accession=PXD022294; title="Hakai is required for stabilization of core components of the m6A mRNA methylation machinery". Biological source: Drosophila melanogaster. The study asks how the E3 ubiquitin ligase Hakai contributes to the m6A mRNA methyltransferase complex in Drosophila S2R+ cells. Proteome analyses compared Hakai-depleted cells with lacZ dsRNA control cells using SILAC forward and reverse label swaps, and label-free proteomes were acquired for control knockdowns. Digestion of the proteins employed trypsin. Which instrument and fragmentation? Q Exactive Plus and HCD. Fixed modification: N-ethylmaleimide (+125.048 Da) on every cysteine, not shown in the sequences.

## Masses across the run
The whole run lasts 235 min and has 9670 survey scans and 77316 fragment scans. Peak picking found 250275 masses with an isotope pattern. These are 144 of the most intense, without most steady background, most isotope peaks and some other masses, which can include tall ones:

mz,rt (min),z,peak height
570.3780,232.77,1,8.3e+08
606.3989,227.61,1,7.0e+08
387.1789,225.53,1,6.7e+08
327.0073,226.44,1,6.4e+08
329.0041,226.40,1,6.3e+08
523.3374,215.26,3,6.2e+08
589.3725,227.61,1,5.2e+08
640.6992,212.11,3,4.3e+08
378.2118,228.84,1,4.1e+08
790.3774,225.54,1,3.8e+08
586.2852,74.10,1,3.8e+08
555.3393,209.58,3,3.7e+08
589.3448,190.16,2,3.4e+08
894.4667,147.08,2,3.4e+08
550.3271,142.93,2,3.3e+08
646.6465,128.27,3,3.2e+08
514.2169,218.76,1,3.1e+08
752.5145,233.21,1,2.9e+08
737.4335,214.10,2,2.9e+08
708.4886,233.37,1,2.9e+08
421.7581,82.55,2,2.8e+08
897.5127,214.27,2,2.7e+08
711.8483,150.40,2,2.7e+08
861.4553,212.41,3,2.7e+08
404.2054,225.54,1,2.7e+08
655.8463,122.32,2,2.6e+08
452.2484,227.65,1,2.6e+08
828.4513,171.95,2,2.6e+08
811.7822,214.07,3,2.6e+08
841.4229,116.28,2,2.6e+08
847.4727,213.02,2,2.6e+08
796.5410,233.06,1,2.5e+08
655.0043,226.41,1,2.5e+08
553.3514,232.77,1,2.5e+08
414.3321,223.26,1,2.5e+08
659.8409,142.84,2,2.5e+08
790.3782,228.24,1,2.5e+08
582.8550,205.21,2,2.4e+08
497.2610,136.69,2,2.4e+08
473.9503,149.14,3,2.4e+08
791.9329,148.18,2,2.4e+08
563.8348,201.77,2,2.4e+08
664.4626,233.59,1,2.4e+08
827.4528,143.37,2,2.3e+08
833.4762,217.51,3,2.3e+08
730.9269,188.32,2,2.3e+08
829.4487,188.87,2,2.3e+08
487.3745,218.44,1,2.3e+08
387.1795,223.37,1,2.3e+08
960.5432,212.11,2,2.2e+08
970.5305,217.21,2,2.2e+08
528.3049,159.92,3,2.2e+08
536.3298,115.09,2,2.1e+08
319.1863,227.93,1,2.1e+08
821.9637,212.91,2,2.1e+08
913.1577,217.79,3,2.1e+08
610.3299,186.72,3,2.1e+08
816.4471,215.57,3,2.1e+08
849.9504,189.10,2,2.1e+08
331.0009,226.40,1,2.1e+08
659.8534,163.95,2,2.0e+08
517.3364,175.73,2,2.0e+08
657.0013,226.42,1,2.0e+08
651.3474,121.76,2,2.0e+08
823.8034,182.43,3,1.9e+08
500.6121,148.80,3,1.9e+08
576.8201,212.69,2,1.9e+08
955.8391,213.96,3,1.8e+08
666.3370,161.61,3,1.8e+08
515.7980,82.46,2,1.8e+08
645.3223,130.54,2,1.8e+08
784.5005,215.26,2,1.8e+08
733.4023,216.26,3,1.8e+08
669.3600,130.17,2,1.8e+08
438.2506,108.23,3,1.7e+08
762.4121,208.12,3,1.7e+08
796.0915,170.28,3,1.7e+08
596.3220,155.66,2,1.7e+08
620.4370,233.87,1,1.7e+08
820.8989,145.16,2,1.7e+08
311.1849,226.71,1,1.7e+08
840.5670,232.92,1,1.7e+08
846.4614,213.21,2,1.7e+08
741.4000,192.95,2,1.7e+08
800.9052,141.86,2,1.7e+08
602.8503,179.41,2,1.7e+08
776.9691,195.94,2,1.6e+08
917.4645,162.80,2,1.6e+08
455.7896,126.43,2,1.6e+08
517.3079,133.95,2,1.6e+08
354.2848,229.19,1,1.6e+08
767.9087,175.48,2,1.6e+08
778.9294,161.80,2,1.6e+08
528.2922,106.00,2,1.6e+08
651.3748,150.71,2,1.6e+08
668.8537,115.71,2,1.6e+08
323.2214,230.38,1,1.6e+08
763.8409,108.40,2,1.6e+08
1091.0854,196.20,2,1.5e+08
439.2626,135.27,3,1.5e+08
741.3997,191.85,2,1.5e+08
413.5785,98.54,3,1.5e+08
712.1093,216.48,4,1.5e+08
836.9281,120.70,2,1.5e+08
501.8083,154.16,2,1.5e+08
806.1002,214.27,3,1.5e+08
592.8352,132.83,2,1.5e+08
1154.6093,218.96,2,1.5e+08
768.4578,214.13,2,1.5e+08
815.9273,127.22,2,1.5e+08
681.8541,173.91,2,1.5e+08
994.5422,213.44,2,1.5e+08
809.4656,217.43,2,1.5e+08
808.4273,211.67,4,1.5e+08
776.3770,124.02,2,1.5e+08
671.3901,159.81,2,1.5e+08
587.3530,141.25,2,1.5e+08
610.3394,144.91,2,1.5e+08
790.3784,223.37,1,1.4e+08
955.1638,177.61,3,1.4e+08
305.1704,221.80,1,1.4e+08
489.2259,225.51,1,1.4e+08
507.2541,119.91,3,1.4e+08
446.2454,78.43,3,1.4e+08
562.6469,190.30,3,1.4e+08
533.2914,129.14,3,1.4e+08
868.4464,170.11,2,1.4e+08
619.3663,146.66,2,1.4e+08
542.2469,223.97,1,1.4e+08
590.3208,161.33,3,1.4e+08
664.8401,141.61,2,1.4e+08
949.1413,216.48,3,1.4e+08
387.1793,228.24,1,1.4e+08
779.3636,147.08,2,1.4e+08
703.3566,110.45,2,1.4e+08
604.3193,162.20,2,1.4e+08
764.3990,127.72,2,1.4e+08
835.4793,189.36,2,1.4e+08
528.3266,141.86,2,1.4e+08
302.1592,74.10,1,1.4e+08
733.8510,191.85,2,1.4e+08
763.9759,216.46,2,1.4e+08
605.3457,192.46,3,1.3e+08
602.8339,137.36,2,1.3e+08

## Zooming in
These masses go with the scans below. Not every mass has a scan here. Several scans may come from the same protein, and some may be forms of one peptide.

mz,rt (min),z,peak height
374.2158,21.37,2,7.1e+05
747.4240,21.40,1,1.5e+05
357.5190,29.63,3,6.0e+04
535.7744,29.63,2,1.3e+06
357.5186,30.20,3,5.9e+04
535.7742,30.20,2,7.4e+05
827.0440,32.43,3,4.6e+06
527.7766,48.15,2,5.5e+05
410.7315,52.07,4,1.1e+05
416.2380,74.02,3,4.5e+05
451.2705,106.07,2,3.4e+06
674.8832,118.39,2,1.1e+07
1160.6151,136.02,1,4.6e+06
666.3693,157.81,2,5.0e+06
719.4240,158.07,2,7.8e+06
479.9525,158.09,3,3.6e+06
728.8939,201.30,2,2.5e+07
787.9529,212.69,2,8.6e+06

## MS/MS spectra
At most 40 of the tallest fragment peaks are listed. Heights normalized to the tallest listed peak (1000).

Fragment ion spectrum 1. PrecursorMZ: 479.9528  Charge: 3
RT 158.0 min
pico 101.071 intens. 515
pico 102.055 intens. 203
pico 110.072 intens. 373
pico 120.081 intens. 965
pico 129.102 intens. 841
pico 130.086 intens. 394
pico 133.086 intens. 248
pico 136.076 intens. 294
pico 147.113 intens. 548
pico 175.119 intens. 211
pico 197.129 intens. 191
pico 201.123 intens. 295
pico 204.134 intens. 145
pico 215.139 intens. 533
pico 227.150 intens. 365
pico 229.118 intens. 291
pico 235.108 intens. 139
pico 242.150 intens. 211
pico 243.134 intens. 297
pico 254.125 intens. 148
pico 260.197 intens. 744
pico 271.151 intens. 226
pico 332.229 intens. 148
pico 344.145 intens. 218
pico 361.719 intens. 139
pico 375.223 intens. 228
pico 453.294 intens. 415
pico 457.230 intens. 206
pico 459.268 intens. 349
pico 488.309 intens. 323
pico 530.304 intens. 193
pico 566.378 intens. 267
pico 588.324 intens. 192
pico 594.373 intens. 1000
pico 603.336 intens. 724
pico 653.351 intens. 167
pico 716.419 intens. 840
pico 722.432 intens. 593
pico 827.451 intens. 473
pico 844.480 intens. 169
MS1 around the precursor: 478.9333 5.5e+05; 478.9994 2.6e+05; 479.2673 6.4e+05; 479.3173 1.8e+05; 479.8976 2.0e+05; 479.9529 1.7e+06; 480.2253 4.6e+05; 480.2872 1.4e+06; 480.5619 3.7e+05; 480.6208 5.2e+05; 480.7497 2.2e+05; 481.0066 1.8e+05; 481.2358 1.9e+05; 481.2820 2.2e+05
Possible sequences:
- NRPILQLDLDLK | 99%
Matched peaks: 147.113 [y1], 260.197 [y2], 375.223 [y3], 488.309 [y4], 603.336 [y5], 716.419 [y6], 844.480 [y7], 271.151 [b2], 594.373 [b5], 722.432 [b6], 361.719 [b6^2], 129.102 [y1-H2O], 130.086 [y1-NH3], 827.451 [y7-NH3], 254.125 [b2-NH3], 566.378 [a5], 201.123 [internal LD-CO], 229.118 [internal LD], 242.150 [internal LQ], 344.145 [internal DLD], 457.230 [internal LDLD], 101.071 [imm. Q]

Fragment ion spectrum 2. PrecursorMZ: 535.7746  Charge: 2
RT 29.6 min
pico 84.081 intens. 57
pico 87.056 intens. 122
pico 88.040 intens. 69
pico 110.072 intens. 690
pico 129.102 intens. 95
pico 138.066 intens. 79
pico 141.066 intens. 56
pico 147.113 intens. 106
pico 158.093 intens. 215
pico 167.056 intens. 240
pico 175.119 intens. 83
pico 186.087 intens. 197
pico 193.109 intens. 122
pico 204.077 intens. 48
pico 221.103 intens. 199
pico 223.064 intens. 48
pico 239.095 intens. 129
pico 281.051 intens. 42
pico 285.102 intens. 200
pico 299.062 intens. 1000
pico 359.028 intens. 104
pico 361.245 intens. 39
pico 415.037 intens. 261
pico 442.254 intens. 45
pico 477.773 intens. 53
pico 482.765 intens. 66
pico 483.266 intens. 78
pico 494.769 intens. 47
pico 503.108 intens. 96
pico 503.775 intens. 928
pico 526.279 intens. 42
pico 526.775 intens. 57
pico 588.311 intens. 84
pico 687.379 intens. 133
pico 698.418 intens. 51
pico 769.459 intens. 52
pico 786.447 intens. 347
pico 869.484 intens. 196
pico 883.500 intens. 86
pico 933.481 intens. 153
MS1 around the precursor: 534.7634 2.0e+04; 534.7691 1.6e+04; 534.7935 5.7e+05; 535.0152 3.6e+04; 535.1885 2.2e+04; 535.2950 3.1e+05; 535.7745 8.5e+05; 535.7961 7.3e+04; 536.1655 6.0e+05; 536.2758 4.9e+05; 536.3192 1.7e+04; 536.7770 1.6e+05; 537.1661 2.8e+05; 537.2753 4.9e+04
Possible sequences:
- HM(+15.99)VVNAVER | 99%
Matched peaks: 175.119 [y1], 588.311 [y5], 687.379 [y6], 786.447 [y7], 933.481 [y8], 285.102 [b2], 158.093 [y1-NH3], 869.484 [y8-CH4SO], 221.103 [b2-CH4SO], 503.775 [p-CH4SO^2], 87.056 [imm. N], 110.072 [imm. H]

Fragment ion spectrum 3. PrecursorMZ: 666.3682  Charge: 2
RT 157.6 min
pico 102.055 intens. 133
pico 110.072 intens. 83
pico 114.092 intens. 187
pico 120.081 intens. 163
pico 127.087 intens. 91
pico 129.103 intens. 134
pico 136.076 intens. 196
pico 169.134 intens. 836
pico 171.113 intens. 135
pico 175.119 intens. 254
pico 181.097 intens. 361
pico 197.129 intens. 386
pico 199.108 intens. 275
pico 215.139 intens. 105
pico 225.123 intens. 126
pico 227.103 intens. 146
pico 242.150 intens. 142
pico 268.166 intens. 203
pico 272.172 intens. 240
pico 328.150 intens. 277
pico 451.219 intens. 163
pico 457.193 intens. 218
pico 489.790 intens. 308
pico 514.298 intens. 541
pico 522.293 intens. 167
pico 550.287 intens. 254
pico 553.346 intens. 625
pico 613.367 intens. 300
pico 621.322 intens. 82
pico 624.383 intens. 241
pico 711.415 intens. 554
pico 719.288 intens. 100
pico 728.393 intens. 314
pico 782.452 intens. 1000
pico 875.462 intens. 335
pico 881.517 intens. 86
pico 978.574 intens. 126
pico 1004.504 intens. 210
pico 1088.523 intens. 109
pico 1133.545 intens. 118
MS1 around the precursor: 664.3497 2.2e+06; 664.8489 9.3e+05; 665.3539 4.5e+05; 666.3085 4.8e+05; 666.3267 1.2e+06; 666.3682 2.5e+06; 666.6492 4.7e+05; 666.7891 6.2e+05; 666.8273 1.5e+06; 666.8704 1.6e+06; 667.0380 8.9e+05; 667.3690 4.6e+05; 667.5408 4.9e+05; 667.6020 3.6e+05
Possible sequences:
- (-17.03)-QLEPVASAPALPR | 99%
Matched peaks: 175.119 [y1], 272.172 [y2], 553.346 [y5], 624.383 [y6], 711.415 [y7], 782.452 [y8], 881.517 [y9], 978.574 [y10], 489.790 [y10^2], 225.123 [b2], 451.219 [b4], 550.287 [b5], 621.322 [b6], 197.129 [a2], 522.293 [a5], 171.113 [internal VA], 199.108 [internal EP-CO], 227.103 [internal EP], 268.166 [internal PVA], 102.055 [imm. E]

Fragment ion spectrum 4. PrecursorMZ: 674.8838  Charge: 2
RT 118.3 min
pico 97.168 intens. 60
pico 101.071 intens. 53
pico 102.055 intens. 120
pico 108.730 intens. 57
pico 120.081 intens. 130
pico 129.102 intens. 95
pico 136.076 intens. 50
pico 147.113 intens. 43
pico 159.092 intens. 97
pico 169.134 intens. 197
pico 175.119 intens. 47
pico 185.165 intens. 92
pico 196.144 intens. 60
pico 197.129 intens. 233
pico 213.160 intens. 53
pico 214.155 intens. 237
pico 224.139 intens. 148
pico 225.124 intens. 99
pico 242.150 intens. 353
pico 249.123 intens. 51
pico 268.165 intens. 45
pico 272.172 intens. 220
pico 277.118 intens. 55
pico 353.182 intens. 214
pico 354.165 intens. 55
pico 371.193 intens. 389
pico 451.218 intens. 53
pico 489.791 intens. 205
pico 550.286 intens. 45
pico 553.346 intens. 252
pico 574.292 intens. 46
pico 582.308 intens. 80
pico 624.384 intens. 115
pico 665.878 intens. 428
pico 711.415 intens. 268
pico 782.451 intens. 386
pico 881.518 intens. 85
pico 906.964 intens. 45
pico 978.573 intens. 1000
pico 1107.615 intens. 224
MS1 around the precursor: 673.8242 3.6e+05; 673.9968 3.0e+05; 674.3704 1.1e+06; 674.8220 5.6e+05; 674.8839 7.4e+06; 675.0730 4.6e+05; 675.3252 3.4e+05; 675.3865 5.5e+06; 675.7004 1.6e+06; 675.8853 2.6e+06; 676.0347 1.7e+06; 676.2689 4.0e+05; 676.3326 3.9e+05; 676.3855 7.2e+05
Against scan 3, this peptide measures about 17.03 Da heavier. Shared peaks include scan 3's y2, y5, y6, y7, y8, y9, y10 and y10^2. Moved by the same mass: scan 3's b2 to 242.150.
Possible sequences:
- QLEPVASAPALPR | 99%
Matched peaks: 175.119 [y1], 272.172 [y2], 553.346 [y5], 624.384 [y6], 711.415 [y7], 782.451 [y8], 881.518 [y9], 978.573 [y10], 489.791 [y10^2], 1107.615 [y11], 242.150 [b2], 371.193 [b3], 224.139 [b2-H2O], 225.124 [b2-NH3], 353.182 [b3-H2O], 354.165 [b3-NH3], 451.218 [b4-NH3], 550.286 [b5-NH3], 101.071 [a1], 214.155 [a2], 665.878 [p-H2O^2], 169.134 [internal PV-CO], 197.129 [internal PV], 268.165 [internal PVA], 102.055 [imm. E]

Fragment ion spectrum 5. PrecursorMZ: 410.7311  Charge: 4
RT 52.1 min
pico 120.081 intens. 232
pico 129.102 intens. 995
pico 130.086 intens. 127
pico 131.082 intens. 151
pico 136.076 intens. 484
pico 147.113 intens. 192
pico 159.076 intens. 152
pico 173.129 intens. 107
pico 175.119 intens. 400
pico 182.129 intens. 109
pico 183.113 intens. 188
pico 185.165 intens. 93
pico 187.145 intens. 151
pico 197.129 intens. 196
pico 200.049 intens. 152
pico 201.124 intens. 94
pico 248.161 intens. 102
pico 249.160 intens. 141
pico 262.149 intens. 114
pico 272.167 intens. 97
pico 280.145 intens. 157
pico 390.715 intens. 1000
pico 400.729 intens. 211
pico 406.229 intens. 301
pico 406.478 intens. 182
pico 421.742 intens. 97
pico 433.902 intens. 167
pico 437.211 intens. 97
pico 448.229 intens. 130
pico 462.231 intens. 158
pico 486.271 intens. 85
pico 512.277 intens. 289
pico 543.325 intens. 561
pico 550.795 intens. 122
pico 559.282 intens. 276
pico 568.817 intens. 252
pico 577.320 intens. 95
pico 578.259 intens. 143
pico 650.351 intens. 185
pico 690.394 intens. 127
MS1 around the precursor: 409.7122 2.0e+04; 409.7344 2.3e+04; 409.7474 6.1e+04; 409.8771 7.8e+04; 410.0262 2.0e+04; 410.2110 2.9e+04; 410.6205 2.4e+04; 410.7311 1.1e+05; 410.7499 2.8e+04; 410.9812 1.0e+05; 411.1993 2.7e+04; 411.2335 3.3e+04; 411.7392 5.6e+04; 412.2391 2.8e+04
Possible sequences:
- QVIYLKDPNRTHR | 98%
Matched peaks: 175.119 [y1], 390.715 [y6^2], 448.229 [y7^2], 512.277 [y8^2], 568.817 [y9^2], 650.351 [y10^2], 433.902 [y10^3], 486.271 [b4-H2O], 421.742 [b7-H2O^2], 406.229 [p-H2O^4], 406.478 [p-NH3^4], 136.076 [imm. Y]

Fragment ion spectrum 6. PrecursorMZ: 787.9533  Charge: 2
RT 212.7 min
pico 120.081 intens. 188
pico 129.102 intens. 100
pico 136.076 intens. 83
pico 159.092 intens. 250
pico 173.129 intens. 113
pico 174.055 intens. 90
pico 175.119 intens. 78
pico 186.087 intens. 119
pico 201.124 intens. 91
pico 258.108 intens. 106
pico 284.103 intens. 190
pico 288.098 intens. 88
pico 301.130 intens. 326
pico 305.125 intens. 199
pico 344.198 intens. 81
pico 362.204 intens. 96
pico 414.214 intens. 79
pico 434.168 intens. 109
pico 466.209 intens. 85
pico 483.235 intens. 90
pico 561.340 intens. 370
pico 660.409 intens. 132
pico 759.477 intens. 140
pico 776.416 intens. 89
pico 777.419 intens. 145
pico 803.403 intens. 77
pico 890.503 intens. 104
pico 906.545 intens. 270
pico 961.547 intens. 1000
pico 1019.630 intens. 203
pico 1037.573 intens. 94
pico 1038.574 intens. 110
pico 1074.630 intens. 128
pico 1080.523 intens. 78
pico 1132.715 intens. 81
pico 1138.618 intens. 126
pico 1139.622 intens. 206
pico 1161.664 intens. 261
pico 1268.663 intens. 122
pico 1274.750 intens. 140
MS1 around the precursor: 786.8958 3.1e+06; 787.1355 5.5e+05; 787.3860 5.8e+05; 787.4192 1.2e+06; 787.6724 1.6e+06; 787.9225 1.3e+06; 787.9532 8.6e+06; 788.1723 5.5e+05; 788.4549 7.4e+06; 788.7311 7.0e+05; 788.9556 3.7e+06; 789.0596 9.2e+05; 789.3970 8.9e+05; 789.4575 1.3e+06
Possible sequences:
- GQQELLFVVPFVAK | 99%
Matched peaks: 561.340 [y5], 660.409 [y6], 759.477 [y7], 906.545 [y8], 1019.630 [y9], 1132.715 [y10], 186.087 [b2], 129.102 [y1-H2O], 201.124 [y2-NH3], 344.198 [internal VPF], 120.081 [imm. F]

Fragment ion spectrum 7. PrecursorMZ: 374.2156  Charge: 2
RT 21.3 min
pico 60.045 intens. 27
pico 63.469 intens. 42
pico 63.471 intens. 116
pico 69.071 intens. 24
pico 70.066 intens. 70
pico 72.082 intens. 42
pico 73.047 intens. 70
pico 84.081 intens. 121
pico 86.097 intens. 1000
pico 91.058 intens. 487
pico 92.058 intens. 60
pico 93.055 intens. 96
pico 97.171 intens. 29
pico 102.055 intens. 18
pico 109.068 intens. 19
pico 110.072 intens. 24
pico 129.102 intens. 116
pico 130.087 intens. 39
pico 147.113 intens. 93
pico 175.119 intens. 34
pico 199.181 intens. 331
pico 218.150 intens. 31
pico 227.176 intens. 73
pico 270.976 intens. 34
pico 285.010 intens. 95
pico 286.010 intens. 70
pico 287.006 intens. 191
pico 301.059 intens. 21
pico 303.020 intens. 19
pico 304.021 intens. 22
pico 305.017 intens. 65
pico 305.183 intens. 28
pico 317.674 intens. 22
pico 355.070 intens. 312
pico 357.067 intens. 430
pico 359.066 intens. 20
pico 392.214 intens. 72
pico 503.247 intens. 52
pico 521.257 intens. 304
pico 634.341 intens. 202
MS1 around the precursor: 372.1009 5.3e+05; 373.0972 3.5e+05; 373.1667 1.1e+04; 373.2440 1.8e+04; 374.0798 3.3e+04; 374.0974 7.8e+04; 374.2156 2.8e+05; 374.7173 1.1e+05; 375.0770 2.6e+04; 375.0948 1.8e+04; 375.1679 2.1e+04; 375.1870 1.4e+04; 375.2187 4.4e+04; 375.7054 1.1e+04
Possible sequences:
- ILESSAK | 99%
Matched peaks: 147.113 [y1], 218.150 [y2], 305.183 [y3], 392.214 [y4], 521.257 [y5], 634.341 [y6], 317.674 [y6^2], 227.176 [b2], 129.102 [y1-H2O], 130.087 [y1-NH3], 503.247 [y5-H2O], 199.181 [a2], 60.045 [imm. S], 84.081 [imm. K-NH3], 86.097 [imm. L/I], 102.055 [imm. E]

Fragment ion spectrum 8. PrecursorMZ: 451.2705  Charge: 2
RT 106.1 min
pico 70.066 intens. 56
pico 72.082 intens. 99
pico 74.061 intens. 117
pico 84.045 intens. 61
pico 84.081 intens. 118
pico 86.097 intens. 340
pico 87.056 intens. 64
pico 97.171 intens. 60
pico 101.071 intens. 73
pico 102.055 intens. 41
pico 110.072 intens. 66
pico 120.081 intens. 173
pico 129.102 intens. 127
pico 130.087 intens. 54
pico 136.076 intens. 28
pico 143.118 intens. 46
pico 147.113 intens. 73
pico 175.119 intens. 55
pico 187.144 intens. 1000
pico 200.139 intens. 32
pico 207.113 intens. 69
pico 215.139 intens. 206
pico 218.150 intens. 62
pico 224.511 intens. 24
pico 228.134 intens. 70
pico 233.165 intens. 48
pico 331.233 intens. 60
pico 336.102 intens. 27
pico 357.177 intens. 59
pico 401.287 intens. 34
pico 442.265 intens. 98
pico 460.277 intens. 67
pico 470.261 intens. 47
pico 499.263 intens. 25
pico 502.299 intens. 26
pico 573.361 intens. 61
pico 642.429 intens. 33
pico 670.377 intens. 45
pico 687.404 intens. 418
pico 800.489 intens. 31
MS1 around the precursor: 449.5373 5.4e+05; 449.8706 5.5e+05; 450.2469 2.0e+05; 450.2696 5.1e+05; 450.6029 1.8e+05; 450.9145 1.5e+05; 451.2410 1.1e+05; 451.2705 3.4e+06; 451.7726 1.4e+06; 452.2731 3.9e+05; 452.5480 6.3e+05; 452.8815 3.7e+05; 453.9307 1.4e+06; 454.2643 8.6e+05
Possible sequences:
- TLNLELAK | 99%
Matched peaks: 147.113 [y1], 218.150 [y2], 331.233 [y3], 460.277 [y4], 573.361 [y5], 687.404 [y6], 800.489 [y7], 215.139 [b2], 442.265 [b4], 129.102 [y1-H2O], 130.087 [y1-NH3], 200.139 [y2-H2O], 670.377 [y6-NH3], 74.061 [a1], 187.144 [a2], 228.134 [internal LN], 357.177 [internal NLE], 470.261 [internal LNLE], 84.045 [imm. E-H2O], 84.081 [imm. K-NH3], 86.097 [imm. L/I], 87.056 [imm. N], 102.055 [imm. E]

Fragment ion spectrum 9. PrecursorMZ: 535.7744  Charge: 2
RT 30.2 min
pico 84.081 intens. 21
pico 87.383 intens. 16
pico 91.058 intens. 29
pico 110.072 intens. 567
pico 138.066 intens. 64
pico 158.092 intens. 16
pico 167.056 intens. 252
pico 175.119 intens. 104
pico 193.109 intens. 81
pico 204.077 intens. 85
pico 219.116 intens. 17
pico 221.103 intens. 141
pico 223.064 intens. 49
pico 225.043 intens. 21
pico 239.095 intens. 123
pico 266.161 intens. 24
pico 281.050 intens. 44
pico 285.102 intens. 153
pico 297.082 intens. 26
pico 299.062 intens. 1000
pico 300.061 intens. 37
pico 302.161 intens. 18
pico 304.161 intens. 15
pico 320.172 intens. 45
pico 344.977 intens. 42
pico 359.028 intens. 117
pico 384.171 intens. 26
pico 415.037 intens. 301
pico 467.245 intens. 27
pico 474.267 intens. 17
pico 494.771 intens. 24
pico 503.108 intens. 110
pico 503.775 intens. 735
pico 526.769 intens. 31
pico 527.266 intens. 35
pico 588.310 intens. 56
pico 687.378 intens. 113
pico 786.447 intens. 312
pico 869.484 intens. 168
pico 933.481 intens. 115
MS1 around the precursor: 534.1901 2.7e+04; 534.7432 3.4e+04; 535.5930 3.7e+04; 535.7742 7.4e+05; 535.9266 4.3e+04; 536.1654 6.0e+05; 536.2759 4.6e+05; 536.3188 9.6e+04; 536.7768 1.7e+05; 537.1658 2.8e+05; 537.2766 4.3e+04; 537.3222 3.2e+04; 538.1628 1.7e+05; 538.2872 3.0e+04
Same precursor as scan 2. Shared peaks include scan 2's b2, y1, y5, y6, y7 and y8.
Possible sequences:
- HM(+15.99)VVNAVER | 99%
Matched peaks: 175.119 [y1], 304.161 [y2], 474.267 [y4], 588.310 [y5], 687.378 [y6], 786.447 [y7], 933.481 [y8], 467.245 [y8^2], 285.102 [b2], 384.171 [b3], 158.092 [y1-NH3], 869.484 [y8-CH4SO], 221.103 [b2-CH4SO], 320.172 [b3-CH4SO], 503.775 [p-CH4SO^2], 526.769 [p-H2O^2], 527.266 [p-NH3^2], 110.072 [imm. H]

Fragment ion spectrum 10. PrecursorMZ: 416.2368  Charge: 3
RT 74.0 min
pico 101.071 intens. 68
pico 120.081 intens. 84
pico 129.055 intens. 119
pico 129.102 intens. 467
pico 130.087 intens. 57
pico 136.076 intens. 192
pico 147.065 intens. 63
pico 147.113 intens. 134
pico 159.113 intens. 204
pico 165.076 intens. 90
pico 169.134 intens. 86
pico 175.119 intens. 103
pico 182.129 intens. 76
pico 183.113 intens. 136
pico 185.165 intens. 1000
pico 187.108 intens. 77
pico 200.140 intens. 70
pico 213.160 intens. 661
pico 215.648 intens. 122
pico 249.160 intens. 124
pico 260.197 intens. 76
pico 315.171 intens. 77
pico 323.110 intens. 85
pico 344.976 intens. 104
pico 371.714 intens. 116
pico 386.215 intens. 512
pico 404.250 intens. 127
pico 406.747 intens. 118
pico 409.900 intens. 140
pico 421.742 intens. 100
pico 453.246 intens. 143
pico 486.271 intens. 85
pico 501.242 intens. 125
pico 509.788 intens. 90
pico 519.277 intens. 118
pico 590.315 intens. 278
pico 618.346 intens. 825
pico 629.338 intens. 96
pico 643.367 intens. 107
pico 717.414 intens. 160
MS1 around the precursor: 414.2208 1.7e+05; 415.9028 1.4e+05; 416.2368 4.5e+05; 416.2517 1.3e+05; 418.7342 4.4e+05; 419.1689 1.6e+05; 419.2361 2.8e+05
Possible sequences:
- QVIYLKDPNR picked at isotope +1 | 99%
Matched peaks: 175.119 [y1], 386.215 [y3], 501.242 [y4], 629.338 [y5], 315.171 [y5^2], 371.714 [y6^2], 453.246 [y7^2], 509.788 [y8^2], 486.271 [b4-H2O], 421.742 [b7-H2O^2], 101.071 [a1], 200.140 [a2], 409.900 [p-H2O^3], 136.076 [imm. Y]

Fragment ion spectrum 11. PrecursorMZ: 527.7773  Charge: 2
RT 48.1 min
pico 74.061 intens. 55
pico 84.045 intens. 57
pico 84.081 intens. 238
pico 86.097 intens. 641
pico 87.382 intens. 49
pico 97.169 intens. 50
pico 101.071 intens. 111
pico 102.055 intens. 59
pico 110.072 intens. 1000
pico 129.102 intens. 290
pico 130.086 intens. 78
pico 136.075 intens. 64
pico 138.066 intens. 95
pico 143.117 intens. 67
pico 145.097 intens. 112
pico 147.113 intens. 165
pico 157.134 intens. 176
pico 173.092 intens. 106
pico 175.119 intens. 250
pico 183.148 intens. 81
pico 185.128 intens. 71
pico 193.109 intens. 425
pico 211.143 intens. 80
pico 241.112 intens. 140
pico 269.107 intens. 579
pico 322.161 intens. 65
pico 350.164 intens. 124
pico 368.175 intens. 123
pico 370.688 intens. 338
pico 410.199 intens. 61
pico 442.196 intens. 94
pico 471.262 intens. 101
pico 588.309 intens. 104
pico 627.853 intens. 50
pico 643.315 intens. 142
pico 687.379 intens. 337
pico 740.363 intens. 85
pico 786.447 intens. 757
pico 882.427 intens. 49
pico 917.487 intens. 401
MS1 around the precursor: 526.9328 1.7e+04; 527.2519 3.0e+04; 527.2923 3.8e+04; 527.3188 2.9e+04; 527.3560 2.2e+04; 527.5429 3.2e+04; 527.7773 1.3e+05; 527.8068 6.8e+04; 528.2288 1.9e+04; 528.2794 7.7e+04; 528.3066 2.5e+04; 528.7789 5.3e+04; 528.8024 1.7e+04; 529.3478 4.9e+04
Relative to scan 9, this peptide measures about 15.99 Da lighter. The peaks in common include that scan's y1, y5, y6 and y7. Shifted by that mass: that scan's b2 to 269.107, b3 to 368.175, y8 to 917.487.
Possible sequences:
- HMVVNAVER | 99%
Matched peaks: 175.119 [y1], 588.309 [y5], 687.379 [y6], 786.447 [y7], 917.487 [y8], 269.107 [b2], 368.175 [b3], 350.164 [b3-H2O], 241.112 [a2], 84.045 [imm. E-H2O], 102.055 [imm. E], 110.072 [imm. H]

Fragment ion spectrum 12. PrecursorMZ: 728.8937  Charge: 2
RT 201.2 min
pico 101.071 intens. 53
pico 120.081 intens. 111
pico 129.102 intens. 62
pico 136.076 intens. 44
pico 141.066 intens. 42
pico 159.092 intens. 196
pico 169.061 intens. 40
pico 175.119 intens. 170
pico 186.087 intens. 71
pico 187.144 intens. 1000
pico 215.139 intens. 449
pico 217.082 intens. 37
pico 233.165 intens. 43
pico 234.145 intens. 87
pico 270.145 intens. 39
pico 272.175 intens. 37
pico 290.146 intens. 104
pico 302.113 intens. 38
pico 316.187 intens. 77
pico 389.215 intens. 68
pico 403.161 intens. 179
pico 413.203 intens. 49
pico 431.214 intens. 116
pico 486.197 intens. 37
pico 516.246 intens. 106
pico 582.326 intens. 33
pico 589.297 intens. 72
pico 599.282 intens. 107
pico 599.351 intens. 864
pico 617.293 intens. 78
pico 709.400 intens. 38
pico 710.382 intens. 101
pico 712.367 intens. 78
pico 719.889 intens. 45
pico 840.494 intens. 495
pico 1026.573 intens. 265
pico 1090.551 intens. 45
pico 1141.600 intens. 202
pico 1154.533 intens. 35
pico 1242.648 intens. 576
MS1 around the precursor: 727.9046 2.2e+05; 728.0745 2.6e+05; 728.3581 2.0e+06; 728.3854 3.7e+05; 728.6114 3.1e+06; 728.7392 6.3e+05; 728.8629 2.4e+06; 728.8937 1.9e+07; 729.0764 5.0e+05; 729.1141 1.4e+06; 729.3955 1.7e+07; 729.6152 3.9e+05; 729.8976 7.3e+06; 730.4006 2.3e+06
Possible sequences:
- TITDWLQPIVDR | 99%
Matched peaks: 175.119 [y1], 290.146 [y2], 389.215 [y3], 599.351 [y5], 840.494 [y7], 1026.573 [y8], 1141.600 [y9], 1242.648 [y10], 215.139 [b2], 316.187 [b3], 431.214 [b4], 617.293 [b5], 582.326 [y5-NH3], 709.400 [y6-H2O], 710.382 [y6-NH3], 413.203 [b4-H2O], 599.282 [b5-H2O], 712.367 [b6-H2O], 187.144 [a2], 589.297 [a5], 719.889 [p-H2O^2], 217.082 [internal TD], 302.113 [internal DW], 403.161 [internal TDW], 516.246 [internal ITDW], 101.071 [imm. Q], 159.092 [imm. W]

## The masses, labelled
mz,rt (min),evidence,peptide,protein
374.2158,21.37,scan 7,ILESSAK,Not1
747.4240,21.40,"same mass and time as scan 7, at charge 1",ILESSAK,Not1
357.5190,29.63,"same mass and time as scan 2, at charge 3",HM(+15.99)VVNAVER,Not1
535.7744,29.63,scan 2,HM(+15.99)VVNAVER,Not1
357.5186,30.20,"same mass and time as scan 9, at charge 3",HM(+15.99)VVNAVER,Not1
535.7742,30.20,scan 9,HM(+15.99)VVNAVER,Not1
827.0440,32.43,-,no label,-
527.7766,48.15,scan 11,HMVVNAVER,Not1
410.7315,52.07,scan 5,QVIYLKDPNRTHR,Not1
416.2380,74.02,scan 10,QVIYLKDPNR picked at isotope +1,Not1
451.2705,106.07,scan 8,TLNLELAK,Not1
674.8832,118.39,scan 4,QLEPVASAPALPR,Not1
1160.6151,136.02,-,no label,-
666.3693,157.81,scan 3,(-17.03)-QLEPVASAPALPR,Not1
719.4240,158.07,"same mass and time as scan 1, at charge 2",NRPILQLDLDLK,Not1
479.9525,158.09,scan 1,NRPILQLDLDLK,Not1
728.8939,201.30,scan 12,TITDWLQPIVDR,Not1
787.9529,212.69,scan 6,GQQELLFVVPFVAK,Not1

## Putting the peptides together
- Scans 1, 2, 3, 4, 5, 6, 7, 8, 9, 10, 11 and 12: 9 peptides of Not1, isoform C (Not1, A8DY81). These scans cover residues 1266-1277, 1287-1307, 1348-1355, 1358-1370, 1382-1394 and 1502-1522 of its 2505 residues.